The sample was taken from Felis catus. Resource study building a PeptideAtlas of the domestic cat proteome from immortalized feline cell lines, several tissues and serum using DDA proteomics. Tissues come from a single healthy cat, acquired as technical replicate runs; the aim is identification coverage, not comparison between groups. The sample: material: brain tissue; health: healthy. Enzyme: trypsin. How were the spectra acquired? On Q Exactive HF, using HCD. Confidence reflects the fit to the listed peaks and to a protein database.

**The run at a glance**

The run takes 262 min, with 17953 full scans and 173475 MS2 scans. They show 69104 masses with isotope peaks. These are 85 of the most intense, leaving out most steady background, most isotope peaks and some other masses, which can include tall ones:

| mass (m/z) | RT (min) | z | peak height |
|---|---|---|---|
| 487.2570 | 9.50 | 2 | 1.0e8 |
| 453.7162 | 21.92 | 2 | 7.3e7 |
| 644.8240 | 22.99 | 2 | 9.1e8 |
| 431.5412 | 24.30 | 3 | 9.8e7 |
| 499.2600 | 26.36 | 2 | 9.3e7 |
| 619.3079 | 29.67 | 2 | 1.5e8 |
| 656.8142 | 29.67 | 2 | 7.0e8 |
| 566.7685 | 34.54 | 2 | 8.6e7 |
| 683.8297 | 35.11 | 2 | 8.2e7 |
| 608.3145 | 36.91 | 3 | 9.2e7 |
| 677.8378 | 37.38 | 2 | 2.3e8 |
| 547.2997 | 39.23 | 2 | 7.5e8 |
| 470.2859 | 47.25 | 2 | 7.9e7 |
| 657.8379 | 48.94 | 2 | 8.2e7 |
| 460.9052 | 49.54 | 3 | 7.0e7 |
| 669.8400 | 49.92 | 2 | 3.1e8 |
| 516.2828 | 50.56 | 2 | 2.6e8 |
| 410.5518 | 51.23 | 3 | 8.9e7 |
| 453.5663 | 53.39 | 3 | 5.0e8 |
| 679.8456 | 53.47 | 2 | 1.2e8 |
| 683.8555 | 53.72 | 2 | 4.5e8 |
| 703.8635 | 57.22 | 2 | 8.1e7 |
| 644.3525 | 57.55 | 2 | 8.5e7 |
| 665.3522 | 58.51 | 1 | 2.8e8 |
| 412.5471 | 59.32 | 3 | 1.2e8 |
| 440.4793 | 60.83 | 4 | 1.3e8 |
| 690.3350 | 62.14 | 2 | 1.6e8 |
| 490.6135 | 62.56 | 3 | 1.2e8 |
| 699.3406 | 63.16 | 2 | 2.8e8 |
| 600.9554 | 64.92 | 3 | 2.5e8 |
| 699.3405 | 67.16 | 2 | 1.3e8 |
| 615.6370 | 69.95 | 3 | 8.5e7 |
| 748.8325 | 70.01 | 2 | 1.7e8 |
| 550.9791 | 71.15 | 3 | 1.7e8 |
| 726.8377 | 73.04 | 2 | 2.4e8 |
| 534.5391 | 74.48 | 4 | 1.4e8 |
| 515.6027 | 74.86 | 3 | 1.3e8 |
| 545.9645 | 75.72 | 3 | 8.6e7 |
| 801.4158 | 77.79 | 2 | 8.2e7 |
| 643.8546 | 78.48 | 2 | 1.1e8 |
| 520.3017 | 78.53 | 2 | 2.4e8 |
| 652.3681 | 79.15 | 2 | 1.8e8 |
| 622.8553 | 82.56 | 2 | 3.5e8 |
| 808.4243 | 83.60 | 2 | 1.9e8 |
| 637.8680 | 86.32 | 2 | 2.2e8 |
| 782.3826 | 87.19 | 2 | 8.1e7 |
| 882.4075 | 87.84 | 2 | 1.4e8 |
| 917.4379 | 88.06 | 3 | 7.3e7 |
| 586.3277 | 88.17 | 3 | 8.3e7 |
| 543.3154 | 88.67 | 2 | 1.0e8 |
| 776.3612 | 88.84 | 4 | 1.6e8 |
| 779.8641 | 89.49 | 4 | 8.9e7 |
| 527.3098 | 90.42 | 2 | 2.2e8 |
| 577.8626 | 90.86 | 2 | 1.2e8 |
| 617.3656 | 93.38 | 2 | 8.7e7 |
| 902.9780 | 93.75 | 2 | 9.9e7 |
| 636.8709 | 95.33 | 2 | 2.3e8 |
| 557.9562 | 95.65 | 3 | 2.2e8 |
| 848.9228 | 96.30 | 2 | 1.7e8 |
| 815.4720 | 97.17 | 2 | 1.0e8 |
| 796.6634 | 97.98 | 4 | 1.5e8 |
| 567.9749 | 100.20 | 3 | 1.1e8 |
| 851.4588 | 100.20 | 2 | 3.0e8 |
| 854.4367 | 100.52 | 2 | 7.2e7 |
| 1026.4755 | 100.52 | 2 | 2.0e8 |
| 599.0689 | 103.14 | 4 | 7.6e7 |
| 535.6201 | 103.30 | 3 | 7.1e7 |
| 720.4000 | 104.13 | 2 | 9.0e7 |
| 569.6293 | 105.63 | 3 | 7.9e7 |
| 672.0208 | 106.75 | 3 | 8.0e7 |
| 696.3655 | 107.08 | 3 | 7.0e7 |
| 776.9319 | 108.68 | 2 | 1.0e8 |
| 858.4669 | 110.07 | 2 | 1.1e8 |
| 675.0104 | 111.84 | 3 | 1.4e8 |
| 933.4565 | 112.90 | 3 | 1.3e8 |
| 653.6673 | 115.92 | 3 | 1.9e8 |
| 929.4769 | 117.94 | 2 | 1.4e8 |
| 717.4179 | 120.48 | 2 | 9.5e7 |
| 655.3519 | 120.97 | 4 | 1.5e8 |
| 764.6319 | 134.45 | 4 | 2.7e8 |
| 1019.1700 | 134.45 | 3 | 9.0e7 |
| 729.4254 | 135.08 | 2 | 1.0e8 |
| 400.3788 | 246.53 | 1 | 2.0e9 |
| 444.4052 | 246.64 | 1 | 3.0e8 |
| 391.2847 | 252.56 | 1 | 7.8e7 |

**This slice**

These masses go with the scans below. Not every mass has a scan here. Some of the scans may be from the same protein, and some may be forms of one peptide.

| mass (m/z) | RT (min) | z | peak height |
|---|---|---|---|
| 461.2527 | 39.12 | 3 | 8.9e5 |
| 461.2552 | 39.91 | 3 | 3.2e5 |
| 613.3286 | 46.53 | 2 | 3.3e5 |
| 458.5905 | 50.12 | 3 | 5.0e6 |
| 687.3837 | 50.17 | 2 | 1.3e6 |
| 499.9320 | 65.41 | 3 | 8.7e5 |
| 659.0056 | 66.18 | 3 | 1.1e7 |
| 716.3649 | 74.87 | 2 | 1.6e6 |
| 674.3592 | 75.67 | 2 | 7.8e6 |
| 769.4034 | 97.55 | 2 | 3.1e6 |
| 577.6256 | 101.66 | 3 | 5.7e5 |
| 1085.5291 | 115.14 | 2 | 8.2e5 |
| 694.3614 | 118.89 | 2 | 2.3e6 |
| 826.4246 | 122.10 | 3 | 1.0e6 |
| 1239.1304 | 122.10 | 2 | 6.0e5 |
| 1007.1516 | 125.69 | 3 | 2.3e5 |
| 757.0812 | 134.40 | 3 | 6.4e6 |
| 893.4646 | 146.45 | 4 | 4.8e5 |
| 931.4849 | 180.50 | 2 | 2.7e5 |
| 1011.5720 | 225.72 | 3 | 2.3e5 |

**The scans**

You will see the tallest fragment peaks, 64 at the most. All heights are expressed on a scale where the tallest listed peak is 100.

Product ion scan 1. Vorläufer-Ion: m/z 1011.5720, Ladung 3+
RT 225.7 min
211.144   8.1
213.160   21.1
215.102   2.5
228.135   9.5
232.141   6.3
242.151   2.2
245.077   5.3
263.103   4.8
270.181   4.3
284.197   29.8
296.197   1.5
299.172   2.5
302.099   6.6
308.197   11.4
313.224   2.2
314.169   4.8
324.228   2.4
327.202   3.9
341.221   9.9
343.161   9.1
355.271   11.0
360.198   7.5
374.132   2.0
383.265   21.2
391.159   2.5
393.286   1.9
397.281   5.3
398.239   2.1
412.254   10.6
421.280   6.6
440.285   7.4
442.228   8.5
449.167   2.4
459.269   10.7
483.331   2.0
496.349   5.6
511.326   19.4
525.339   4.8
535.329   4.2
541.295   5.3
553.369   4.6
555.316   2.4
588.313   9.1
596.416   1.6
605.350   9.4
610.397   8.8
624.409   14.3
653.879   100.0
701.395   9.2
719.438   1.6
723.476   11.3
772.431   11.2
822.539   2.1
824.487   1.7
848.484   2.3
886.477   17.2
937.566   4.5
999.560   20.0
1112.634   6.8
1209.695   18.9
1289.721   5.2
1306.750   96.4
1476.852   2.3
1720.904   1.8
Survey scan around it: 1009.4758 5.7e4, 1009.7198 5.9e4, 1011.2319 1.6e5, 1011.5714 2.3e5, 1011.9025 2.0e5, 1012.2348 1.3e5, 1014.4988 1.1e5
Putative IDs: unidentified
Part of the spectrum fits: IVAVIGAVVDVQFDEGLPPILNALEVQGR, 3+, precursor 1011.22. Ions: b2 213.160, y2 232.141, b3 284.197, y3 360.198, b4 383.265, y4 459.269, b5 496.349, b6 553.369, y5 588.313, b7 624.409, y6 701.395, b8 723.476, y7 772.431, b9 822.539, y8 886.477, b10 937.566, y9 999.560, y11 1209.695, y12 1306.750, y14 1476.852

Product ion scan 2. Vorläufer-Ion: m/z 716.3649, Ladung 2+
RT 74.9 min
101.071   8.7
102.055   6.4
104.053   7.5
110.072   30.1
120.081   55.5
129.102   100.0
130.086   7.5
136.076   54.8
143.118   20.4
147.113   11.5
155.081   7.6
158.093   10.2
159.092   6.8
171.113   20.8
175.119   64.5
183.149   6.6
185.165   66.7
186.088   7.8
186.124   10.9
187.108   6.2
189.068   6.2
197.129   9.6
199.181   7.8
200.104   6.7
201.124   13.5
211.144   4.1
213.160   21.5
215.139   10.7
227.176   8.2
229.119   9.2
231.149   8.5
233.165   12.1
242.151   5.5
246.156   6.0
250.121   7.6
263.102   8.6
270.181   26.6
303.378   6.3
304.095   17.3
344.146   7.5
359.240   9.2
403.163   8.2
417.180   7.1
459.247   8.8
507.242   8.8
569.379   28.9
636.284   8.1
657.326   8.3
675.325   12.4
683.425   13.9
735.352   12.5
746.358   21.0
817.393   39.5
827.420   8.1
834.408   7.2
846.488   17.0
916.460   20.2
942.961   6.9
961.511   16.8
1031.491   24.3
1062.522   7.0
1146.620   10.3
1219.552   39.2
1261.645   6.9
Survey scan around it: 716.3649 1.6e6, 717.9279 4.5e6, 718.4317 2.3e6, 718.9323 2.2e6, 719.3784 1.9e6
Putative IDs:
#1 GLAQDLVVEASDSK - 90%
Matched peaks:
101.071 → imm(Q)
102.055 → imm(E)
129.102 → y1-H2O
130.086 → y1-NH3
143.118 → a2
147.113 → y1
171.113 → b2
242.151 → b3
507.242 → y5
636.284 → y6
735.352 → y7
817.393 → y8-NH3
1062.522 → y10
Likely co-fragmented peptide: KFFDANYDGKDYNPLLAR, 3+, precursor 716.36. Ions: y1 175.119, y2 246.156, y3 359.240, y5 569.379, y6 683.425, y7 846.488, y8 961.511, y10 1146.620

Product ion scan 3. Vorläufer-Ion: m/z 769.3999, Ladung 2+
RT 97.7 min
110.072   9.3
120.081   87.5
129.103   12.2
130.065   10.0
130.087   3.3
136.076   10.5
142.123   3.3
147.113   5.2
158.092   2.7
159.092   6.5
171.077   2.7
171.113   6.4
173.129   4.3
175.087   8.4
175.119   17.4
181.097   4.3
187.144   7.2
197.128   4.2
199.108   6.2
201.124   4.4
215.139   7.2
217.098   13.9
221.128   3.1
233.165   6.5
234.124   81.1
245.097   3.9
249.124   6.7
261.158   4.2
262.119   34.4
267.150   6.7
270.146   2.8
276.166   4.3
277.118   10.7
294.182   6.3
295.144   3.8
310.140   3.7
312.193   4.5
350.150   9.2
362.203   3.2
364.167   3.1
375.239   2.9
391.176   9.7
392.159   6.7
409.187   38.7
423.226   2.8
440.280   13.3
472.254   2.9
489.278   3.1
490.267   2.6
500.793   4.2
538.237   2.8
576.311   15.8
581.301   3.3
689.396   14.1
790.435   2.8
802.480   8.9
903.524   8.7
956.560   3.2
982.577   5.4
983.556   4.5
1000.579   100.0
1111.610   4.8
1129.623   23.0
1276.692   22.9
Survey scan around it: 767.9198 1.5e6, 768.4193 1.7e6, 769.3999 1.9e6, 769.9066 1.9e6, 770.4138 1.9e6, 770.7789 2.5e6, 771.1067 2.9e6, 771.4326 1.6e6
Putative IDs:
#1 NFFEPTLLSNVTR - 99%
Matched peaks:
120.081 → imm(F)
158.092 → y1-NH3
171.113 → PT-CO internal
173.129 → LS-CO internal
175.119 → y1
181.097 → PT-H2O internal
187.144 → TL-CO internal
197.128 → TL-H2O internal
199.108 → PT internal
201.124 → LS internal
215.139 → TL internal
234.124 → a2
249.124 → FE-CO internal
262.119 → b2
267.150 → FF-CO internal
276.166 → y2
277.118 → FE internal
294.182 → PTL-H2O internal
295.144 → FF internal
312.193 → PTL internal
375.239 → y3
391.176 → b3-H2O
392.159 → b3-NH3
409.187 → b3
472.254 → y4-NH3
489.278 → y4
500.793 → y9++
576.311 → y5
689.396 → y6
802.480 → y7
903.524 → y8
982.577 → y9-H2O
983.556 → y9-NH3
1000.579 → y9
1111.610 → y10-H2O
1129.623 → y10
1276.692 → y11

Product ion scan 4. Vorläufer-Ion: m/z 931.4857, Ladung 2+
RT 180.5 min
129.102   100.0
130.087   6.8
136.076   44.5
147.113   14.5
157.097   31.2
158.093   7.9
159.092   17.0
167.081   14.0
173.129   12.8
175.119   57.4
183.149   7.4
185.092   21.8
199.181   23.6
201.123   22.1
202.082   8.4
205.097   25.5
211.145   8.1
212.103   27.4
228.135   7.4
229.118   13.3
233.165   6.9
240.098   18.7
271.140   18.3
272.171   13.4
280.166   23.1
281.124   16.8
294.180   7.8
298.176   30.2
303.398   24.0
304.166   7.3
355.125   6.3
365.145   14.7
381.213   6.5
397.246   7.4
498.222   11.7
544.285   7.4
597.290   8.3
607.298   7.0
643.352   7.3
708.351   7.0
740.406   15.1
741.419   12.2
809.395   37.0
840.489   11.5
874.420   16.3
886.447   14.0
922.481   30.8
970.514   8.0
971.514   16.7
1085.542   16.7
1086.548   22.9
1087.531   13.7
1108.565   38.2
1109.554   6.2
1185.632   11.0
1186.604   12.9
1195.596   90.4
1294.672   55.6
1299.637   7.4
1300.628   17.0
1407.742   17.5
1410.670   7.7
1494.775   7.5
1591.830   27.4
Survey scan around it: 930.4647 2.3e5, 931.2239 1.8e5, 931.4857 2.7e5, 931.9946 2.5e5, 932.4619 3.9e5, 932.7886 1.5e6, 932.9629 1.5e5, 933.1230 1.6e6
Putative IDs:
#1 GVNPSLVSWLTTMMGLR - 99%
Matched peaks:
129.102 → a2
157.097 → b2
158.093 → y1-NH3
159.092 → imm(W)
167.081 → PS-H2O internal
173.129 → SL-CO internal
175.119 → y1
185.092 → PS internal
201.123 → SL internal
212.103 → NP internal
271.140 → b3
280.166 → PSL-H2O internal
298.176 → PSL internal
397.246 → PSLV internal
607.298 → y5
708.351 → y6
809.395 → y7
922.481 → y8
1108.565 → y9
1195.596 → y10
1294.672 → y11
1407.742 → y12
1494.775 → y13
1591.830 → y14
Likely co-fragmented peptide: FGVEQDVDMVFASFIR, 2+, precursor 930.46. Ions: b2 205.097, b3 304.166, y6 740.406, y8 970.514, y9 1085.542, y11 1299.637

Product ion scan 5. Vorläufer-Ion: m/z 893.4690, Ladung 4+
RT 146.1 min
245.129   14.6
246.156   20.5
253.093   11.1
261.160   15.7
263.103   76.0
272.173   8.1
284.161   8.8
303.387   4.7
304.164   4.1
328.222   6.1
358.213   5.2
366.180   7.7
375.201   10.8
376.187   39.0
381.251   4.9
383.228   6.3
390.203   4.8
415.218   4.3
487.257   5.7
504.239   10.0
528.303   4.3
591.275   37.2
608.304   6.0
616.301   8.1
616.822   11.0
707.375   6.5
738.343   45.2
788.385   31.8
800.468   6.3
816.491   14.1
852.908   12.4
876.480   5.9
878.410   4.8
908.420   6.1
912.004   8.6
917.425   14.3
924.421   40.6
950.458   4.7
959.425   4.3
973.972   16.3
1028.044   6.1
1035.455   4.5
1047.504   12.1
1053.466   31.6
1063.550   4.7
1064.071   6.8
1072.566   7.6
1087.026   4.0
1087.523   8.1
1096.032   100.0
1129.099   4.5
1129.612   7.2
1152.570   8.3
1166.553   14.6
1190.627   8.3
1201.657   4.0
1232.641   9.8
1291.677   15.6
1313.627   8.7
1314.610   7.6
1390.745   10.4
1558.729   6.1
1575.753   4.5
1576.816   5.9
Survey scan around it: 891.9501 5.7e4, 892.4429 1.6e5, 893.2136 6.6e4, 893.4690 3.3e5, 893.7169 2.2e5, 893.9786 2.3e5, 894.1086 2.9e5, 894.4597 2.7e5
Putative IDs:
#1 IITAESGKPLKEAQGEVAYSALFLEWFSEEAR at M+1 - 90%
Matched peaks:
246.156 → y2
328.222 → b3
375.201 → y3
381.251 → b4-H2O
390.203 → FLE internal
415.218 → ITAE internal
504.239 → y4
528.303 → b5
591.275 → y5
738.343 → y6
876.480 → b17++
912.004 → b18++
924.421 → y7
950.458 → y16-H2O++
1028.044 → b20-H2O++
1035.455 → y8-H2O
1053.466 → y8
1063.550 → b21-H2O++
1072.566 → b21++
1129.099 → b22++
1166.553 → y9
1313.627 → y10

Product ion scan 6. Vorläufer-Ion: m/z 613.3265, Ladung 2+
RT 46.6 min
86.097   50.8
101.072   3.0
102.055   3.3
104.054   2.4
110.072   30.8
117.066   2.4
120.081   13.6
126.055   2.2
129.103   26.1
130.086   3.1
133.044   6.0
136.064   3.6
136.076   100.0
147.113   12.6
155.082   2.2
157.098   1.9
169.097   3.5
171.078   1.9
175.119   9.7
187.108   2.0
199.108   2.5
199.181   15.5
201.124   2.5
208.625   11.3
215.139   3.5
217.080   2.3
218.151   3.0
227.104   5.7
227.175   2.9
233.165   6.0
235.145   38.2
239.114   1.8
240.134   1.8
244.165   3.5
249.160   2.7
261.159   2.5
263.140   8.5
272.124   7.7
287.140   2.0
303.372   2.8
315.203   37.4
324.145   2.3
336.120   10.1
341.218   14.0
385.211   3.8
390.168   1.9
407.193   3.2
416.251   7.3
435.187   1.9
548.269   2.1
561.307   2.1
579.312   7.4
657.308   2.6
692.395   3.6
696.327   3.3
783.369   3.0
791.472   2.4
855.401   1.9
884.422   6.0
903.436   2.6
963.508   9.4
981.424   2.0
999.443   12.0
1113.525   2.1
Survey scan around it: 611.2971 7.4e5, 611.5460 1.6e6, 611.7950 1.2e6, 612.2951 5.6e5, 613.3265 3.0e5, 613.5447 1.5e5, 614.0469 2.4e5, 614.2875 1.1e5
Putative IDs:
#1 VYGDVIYTPAK - 99%
Matched peaks:
86.097 → imm(L/I)
129.103 → y1-H2O
130.086 → y1-NH3
136.076 → imm(Y)
147.113 → y1
169.097 → PA internal
199.108 → TP internal
201.124 → y2-NH3
218.151 → y2
235.145 → a2
263.140 → b2
272.124 → GDV internal
315.203 → y3
336.120 → YGD internal
385.211 → GDVI internal
407.193 → a4
416.251 → y4
435.187 → b4
561.307 → y5-H2O
579.312 → y5
692.395 → y6
791.472 → y7
963.508 → y9

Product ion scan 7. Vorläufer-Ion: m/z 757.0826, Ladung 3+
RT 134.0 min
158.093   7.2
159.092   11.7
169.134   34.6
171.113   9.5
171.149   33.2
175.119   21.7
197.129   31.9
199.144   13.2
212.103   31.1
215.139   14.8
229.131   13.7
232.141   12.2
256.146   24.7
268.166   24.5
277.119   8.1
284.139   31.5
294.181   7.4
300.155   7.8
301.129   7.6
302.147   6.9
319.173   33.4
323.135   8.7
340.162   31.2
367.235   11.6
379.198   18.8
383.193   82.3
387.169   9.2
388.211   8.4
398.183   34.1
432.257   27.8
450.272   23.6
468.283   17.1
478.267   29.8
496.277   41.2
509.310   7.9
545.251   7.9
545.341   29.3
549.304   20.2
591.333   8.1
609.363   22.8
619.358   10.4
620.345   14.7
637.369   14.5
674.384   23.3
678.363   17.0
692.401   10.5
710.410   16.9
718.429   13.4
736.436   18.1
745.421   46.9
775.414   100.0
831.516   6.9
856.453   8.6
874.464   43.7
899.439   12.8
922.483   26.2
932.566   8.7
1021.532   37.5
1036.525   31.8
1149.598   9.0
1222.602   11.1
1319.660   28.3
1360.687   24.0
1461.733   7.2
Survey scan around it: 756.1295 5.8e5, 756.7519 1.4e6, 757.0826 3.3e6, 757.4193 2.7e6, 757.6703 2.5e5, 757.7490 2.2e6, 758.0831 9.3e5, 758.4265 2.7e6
Putative IDs:
#1 QPLGVAAVITPWNFPSAMITR - 99%
Matched peaks:
158.093 → y1-NH3
159.092 → imm(W)
175.119 → y1
268.166 → PLG internal
367.235 → PLGV internal
379.198 → b4-NH3
387.169 → PSAM internal
388.211 → y7++
398.183 → PWN internal
478.267 → b5-NH3
509.310 → PLGVAA internal
545.251 → PWNF internal
549.304 → b6-NH3
591.333 → y5
619.358 → b7-H2O
620.345 → b7-NH3
637.369 → b7
678.363 → y6
718.429 → b8-H2O
736.436 → b8
775.414 → y7
831.516 → b9-H2O
922.483 → y8
932.566 → b10-H2O
1036.525 → y9
1222.602 → y10
1319.660 → y11

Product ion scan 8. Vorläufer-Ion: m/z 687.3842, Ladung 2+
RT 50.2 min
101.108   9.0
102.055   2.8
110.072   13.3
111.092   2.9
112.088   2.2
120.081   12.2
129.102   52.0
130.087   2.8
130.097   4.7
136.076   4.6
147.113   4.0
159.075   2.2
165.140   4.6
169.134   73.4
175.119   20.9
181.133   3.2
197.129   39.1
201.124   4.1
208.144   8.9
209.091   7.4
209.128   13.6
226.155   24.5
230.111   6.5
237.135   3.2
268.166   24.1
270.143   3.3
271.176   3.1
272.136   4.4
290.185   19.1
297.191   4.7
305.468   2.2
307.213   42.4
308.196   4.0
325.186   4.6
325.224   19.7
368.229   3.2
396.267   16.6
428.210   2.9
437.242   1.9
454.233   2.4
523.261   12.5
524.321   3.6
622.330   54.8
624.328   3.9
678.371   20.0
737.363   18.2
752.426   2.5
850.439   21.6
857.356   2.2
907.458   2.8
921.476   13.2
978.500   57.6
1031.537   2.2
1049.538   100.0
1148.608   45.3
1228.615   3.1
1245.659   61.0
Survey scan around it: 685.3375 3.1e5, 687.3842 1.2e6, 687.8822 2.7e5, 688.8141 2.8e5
Putative IDs:
#1 KPVAGALDVSFNR - 99%
Matched peaks:
101.108 → a1
112.088 → imm(R-NH3)
120.081 → imm(F)
169.134 → PV-CO internal
175.119 → y1
197.129 → PV internal
208.144 → b2-H2O
209.128 → b2-NH3
226.155 → b2
268.166 → PVA internal
272.136 → y2-NH3
307.213 → b3-H2O
308.196 → b3-NH3
325.186 → PVAG internal
325.224 → b3
523.261 → y4
524.321 → b6
622.330 → y5
678.371 → precursor-H2O++
737.363 → y6
752.426 → b8
850.439 → y7
921.476 → y8
978.500 → y9
1031.537 → y10-H2O
1049.538 → y10
1148.608 → y11
1245.659 → y12

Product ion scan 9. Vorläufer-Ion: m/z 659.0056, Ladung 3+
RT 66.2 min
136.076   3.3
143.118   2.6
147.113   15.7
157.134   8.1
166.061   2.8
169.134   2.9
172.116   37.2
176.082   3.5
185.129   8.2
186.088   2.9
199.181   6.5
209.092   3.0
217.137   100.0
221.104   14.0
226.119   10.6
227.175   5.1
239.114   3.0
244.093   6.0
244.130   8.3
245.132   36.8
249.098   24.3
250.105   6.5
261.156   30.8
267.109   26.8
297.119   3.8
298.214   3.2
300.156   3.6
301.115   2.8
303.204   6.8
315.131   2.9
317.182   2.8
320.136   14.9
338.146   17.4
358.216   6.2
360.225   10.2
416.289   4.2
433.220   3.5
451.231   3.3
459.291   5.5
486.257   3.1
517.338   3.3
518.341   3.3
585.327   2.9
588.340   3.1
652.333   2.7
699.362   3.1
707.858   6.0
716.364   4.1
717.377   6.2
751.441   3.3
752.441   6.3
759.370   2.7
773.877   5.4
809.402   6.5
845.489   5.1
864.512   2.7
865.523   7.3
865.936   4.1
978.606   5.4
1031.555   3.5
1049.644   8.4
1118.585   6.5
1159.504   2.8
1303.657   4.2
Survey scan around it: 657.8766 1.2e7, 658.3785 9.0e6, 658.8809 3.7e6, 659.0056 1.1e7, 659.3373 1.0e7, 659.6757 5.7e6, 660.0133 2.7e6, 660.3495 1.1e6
Putative IDs: no peptide assigned
Part of the spectrum fits: EHALLAYTLGVK, 2+, precursor 657.88. Ions: y1 147.113, b2 267.109, y3 303.204, b3 338.146, y4 416.289, b4 451.231, y5 517.338

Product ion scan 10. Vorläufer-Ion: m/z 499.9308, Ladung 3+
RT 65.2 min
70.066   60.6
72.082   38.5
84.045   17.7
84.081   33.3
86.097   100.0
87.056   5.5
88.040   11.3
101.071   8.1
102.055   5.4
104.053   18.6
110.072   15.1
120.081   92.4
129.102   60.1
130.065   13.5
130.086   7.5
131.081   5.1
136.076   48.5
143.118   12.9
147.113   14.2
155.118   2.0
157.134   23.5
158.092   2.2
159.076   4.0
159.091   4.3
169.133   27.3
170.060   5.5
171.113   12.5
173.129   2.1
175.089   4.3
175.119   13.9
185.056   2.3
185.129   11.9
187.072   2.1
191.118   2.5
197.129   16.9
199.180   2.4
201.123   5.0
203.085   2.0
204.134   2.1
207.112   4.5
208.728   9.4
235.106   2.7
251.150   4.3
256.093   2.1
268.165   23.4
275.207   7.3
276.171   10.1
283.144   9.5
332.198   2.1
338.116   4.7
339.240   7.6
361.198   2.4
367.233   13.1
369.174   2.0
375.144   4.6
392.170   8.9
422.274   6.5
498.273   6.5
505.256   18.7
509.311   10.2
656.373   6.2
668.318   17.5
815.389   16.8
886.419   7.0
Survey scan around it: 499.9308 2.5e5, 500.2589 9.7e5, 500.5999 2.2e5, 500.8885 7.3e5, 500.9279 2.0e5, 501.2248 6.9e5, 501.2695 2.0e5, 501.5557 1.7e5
Putative IDs:
#1 PVAVMADSAFSFKK - 99%
Matched peaks:
70.066 → imm(P)
72.082 → imm(V)
84.081 → imm(K-NH3)
88.040 → imm(D)
104.053 → imm(M)
120.081 → imm(F)
129.102 → y1-H2O
130.086 → y1-NH3
147.113 → y1
169.133 → a2
197.129 → b2
268.165 → b3
275.207 → y2
339.240 → a4
367.233 → b4
422.274 → y3
498.273 → b5
509.311 → y4
656.373 → y5
Likely co-fragmented peptide: LAFYLC[Carbamidomethyl]GR, 2+, precursor 500.26. Ions: y1 175.119, b2 185.129, b3 332.198, y3 392.170, y4 505.256, y5 668.318, y6 815.389, y7 886.419

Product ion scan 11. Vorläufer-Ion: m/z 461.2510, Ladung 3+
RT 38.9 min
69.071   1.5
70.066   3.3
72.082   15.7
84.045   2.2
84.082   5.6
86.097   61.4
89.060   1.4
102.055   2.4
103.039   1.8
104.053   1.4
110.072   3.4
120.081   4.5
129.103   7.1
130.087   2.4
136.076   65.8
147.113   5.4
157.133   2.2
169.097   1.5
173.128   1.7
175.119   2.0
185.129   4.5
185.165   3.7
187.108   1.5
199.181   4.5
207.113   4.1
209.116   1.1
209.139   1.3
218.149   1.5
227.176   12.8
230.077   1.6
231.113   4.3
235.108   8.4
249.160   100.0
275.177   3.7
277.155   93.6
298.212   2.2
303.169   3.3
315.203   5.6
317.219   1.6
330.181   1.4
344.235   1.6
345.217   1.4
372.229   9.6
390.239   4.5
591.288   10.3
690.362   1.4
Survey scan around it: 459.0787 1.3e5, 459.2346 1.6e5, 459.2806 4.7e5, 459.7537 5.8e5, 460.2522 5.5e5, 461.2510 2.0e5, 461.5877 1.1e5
Relative to scan 6, the neutral mass is about 156.09 Da heavier. Shared peaks include scan 6's y1, y2 and y3. Shifted by that mass: scan 6's b4 to 591.288 (b5 here).
Putative IDs:
#1 RVYGDVIYTPAK - 90%
Matched peaks:
70.066 → imm(P)
72.082 → imm(V)
84.082 → imm(K-NH3)
86.097 → imm(L/I)
129.103 → y1-H2O
130.087 → y1-NH3
136.076 → imm(Y)
147.113 → y1
218.149 → y2
315.203 → y3
591.288 → b5
690.362 → b6

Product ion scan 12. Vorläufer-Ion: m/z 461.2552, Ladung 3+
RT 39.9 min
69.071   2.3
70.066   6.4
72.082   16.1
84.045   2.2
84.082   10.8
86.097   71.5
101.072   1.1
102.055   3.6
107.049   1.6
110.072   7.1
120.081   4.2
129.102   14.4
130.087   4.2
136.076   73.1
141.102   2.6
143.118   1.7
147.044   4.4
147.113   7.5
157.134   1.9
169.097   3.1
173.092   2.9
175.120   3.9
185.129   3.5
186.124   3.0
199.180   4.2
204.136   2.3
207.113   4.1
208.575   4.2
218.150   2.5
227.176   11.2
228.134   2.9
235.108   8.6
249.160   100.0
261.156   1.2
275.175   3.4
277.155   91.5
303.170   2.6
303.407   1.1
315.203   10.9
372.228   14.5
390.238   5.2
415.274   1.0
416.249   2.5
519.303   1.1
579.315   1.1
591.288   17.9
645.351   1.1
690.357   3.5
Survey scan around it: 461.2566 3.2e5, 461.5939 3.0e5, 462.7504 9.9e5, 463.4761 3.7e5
Same precursor as scan 11. Shared peaks include scan 11's b5, b6, y1, y2 and y3.
Putative IDs:
#1 RVYGDVIYTPAK - 99%
Matched peaks:
70.066 → imm(P)
72.082 → imm(V)
84.082 → imm(K-NH3)
86.097 → imm(L/I)
120.081 → b2-NH3++
129.102 → y1-H2O
130.087 → y1-NH3
136.076 → imm(Y)
141.102 → PA-CO internal
147.113 → y1
169.097 → PA internal
218.150 → y2
249.160 → IY-CO internal
277.155 → IY internal
315.203 → y3
416.249 → y4
579.315 → y5
591.288 → b5
690.357 → b6

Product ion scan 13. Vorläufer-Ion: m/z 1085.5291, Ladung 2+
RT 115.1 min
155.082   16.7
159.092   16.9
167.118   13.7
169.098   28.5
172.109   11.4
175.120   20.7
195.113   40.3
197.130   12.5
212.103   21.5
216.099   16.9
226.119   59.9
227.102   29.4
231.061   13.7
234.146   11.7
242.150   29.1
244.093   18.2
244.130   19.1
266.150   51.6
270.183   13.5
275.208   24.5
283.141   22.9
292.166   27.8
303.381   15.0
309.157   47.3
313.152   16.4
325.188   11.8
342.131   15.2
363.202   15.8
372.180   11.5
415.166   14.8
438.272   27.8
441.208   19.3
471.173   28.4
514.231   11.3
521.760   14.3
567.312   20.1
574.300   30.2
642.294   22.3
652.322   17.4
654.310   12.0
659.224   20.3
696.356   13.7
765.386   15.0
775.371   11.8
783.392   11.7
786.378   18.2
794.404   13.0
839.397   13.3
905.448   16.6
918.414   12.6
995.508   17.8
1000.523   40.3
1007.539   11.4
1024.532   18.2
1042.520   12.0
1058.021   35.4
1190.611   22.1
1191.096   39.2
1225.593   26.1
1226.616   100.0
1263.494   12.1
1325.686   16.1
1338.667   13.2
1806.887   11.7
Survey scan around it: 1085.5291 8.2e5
Putative IDs:
#1 [Acetyl]-SDPEMGWVPEPPAMTLGASR - 70%
Matched peaks:
159.092 → imm(W)
175.120 → y1
342.131 → b3
471.173 → b4
659.224 → b6
1000.523 → y10
1226.616 → y12
1325.686 → y13

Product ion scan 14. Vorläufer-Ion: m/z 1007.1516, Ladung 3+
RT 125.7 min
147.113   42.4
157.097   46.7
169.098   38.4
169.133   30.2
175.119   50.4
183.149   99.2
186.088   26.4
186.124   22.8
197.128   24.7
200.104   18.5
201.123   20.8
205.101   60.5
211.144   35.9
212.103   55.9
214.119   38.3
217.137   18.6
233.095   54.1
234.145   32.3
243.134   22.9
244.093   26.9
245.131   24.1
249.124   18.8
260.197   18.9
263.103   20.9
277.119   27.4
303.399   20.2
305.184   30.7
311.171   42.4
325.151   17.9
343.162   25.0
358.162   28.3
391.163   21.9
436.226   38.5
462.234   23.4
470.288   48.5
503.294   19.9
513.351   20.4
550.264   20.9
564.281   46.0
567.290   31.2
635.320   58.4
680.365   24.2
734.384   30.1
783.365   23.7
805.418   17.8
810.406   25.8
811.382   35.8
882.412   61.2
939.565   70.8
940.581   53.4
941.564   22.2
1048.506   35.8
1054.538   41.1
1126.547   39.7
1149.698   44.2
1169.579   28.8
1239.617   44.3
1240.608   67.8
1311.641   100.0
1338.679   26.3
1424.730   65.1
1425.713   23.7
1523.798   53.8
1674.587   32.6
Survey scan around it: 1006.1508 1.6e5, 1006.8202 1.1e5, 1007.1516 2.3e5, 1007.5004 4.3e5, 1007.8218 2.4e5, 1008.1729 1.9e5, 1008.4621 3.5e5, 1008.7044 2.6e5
Putative IDs:
#1 VSMELGGHAPFIVFDSANVDQAVAGAMASK - 90%
Matched peaks:
147.113 → y1
169.098 → b2-H2O
200.104 → AGA internal
234.145 → y2
245.131 → y5-H2O++
305.184 → y3
343.162 → VDQ internal
436.226 → y4
564.281 → y6
635.320 → y7
734.384 → y8
805.418 → y9
811.382 → b8
882.412 → b9
1048.506 → y11
1126.547 → b11
1239.617 → b12
1338.679 → b13

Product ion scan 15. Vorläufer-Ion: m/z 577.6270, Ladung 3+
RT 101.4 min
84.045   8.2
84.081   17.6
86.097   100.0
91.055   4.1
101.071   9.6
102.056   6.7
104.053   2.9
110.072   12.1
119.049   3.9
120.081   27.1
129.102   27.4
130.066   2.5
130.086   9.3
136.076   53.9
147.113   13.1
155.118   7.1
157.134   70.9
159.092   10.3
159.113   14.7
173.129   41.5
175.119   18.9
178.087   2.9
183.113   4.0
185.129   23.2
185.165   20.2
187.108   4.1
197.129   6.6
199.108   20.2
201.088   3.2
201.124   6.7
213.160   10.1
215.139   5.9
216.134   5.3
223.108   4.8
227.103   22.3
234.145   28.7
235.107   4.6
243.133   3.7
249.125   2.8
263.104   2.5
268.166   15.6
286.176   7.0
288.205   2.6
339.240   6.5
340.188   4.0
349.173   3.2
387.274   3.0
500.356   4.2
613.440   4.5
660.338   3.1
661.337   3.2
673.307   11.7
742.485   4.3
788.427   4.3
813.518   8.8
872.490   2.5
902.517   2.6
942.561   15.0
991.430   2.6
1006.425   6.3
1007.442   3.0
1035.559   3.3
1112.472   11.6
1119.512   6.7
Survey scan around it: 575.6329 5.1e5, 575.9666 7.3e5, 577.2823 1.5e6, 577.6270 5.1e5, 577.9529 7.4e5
Putative IDs:
#1 SVVSWHYLINEIDR - 90%
Matched peaks:
84.045 → imm(E-H2O)
86.097 → imm(L/I)
102.056 → imm(E)
110.072 → imm(H)
136.076 → imm(Y)
159.092 → imm(W)
159.113 → a2
175.119 → y1
187.108 → b2
268.166 → b3-H2O
286.176 → b3
872.490 → y7

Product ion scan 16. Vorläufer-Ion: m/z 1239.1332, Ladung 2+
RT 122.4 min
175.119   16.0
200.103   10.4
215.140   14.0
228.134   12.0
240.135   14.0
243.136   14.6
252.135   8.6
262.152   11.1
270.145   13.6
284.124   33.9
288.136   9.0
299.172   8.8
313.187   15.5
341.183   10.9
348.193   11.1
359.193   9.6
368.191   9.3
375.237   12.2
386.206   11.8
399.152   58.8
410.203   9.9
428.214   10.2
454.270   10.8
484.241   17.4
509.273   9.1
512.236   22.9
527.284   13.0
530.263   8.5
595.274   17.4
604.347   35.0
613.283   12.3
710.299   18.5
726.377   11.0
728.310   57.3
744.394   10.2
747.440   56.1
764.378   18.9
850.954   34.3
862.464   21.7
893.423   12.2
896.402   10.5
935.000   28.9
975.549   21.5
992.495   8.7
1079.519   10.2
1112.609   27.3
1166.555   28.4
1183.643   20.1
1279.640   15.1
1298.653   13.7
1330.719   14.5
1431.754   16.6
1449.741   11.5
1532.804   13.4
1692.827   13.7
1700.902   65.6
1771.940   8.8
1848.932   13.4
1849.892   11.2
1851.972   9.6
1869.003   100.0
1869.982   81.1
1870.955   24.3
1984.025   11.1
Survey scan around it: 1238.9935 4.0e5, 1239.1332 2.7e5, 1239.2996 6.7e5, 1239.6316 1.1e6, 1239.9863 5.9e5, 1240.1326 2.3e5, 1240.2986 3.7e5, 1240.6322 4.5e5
Putative IDs:
#1 LEVGMVGVNEGLISSVEC[Carbamidomethyl]PFGGVK - 99%
Matched peaks:
215.140 → a2
243.136 → b2
530.263 → b5
604.347 → y6
764.378 → y7
893.423 → y8
992.495 → y9
1079.519 → y10
1166.555 → y11
1279.640 → y12
1431.754 → y14-H2O
1449.741 → y14
1692.827 → y16
1848.932 → y18
Likely co-fragmented peptide: GSITSVQAIYVPADDLTDPAPATTFAHLDATTVLSR, 3+, precursor 1238.99. Ions: y1 175.119, y2 262.152, b4 359.193, y3 375.237, b8 744.394, y7 747.440, y8 862.464, y9 975.549, y10 1112.609, y11 1183.643, y12 1330.719, y14 1532.804, y16 1700.902, y17 1771.940, y18 1869.003, y19 1984.025

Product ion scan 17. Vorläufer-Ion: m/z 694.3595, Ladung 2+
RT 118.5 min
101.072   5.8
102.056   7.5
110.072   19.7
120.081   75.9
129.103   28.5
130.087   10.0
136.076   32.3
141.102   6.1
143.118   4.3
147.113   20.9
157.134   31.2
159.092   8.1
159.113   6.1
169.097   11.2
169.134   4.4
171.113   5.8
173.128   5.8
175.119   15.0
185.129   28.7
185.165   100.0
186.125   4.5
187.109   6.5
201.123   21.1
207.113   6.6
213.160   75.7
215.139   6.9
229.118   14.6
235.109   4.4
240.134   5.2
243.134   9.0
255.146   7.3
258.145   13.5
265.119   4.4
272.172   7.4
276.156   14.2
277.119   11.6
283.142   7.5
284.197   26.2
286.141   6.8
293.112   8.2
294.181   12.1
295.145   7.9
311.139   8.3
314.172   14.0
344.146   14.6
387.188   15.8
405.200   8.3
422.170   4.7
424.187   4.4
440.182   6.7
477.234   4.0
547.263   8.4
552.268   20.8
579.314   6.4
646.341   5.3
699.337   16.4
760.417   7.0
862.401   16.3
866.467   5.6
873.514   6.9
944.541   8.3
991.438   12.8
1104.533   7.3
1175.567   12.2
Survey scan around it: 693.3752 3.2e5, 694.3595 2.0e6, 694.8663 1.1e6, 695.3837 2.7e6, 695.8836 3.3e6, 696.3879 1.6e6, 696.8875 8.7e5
Putative IDs:
#1 VLALEYFFEEK - 99%
Matched peaks:
102.056 → imm(E)
120.081 → imm(F)
129.103 → y1-H2O
130.087 → y1-NH3
136.076 → imm(Y)
147.113 → y1
157.134 → LA-CO internal
185.129 → LA internal
185.165 → a2
213.160 → b2
215.139 → LE-CO internal
243.134 → LE internal
258.145 → y2-H2O
265.119 → EY-CO internal
276.156 → y2
277.119 → FE internal
283.142 → YF-CO internal
284.197 → b3
293.112 → EY internal
295.145 → FF internal
311.139 → YF internal
314.172 → ALE internal
387.188 → y3-H2O
405.200 → y3
422.170 → EYF-H2O internal
424.187 → FFE internal
440.182 → EYF internal
477.234 → ALEY internal
552.268 → y4
699.337 → y5
862.401 → y6
991.438 → y7
1104.533 → y8
1175.567 → y9

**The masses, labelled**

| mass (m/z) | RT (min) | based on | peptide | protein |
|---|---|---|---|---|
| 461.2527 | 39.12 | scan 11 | RVYGDVIYTPAK | ALDH5A1 |
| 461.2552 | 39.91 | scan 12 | RVYGDVIYTPAK | ALDH5A1 |
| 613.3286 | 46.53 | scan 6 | VYGDVIYTPAK | ALDH5A1 |
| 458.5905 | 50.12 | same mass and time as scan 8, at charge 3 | KPVAGALDVSFNR | COP9 signalosome complex subunit 8 (A0ABI7WWX5) |
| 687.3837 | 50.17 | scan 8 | KPVAGALDVSFNR | COP9 signalosome complex subunit 8 (A0ABI7WWX5) |
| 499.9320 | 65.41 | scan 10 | PVAVMADSAFSFKK | COP9 signalosome complex subunit 8 (A0ABI7WWX5) |
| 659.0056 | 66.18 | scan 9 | unknown | - |
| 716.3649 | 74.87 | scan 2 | GLAQDLVVEASDSK | DST |
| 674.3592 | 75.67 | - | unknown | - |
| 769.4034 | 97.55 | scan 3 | NFFEPTLLSNVTR | ALDH5A1 |
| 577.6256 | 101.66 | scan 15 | SVVSWHYLINEIDR | DST |
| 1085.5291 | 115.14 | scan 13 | [Acetyl]-SDPEMGWVPEPPAMTLGASR (uncertain) | CPNE6, if the peptide is right |
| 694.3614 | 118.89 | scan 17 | VLALEYFFEEK | CPNE6 |
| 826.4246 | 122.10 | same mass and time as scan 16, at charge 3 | LEVGMVGVNEGLISSVEC[Carbamidomethyl]PFGGVK | ALDH5A1 |
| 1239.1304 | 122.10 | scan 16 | LEVGMVGVNEGLISSVEC[Carbamidomethyl]PFGGVK | ALDH5A1 |
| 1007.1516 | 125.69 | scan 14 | VSMELGGHAPFIVFDSANVDQAVAGAMASK | ALDH5A1 |
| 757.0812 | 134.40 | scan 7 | QPLGVAAVITPWNFPSAMITR | ALDH5A1 |
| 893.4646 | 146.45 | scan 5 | IITAESGKPLKEAQGEVAYSALFLEWFSEEAR at M+1 | ALDH5A1 |
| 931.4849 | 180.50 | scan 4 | GVNPSLVSWLTTMMGLR | BAG6 |
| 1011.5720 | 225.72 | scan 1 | unknown | - |

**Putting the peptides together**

- Scans 2 and 15: 2 peptides of Dystonin (DST, A0ABI7WZP0). These scans cover residues 1154-1167 and 5298-5311 of its 7775 residues.
- Scans 3, 5, 6, 7, 11, 12, 14 and 16: 7 peptides of Succinate-semialdehyde dehydrogenase (ALDH5A1, A0ABI7ZDB1). These scans cover residues 129-172, 181-201, 291-320, 406-418 and 473-496 of its 523 residues.
- Scans 8 and 10: 2 peptides of COP9 signalosome complex subunit 8 (A0ABI7WWX5). These scans cover residues 204-217 and 368-380 of its 411 residues.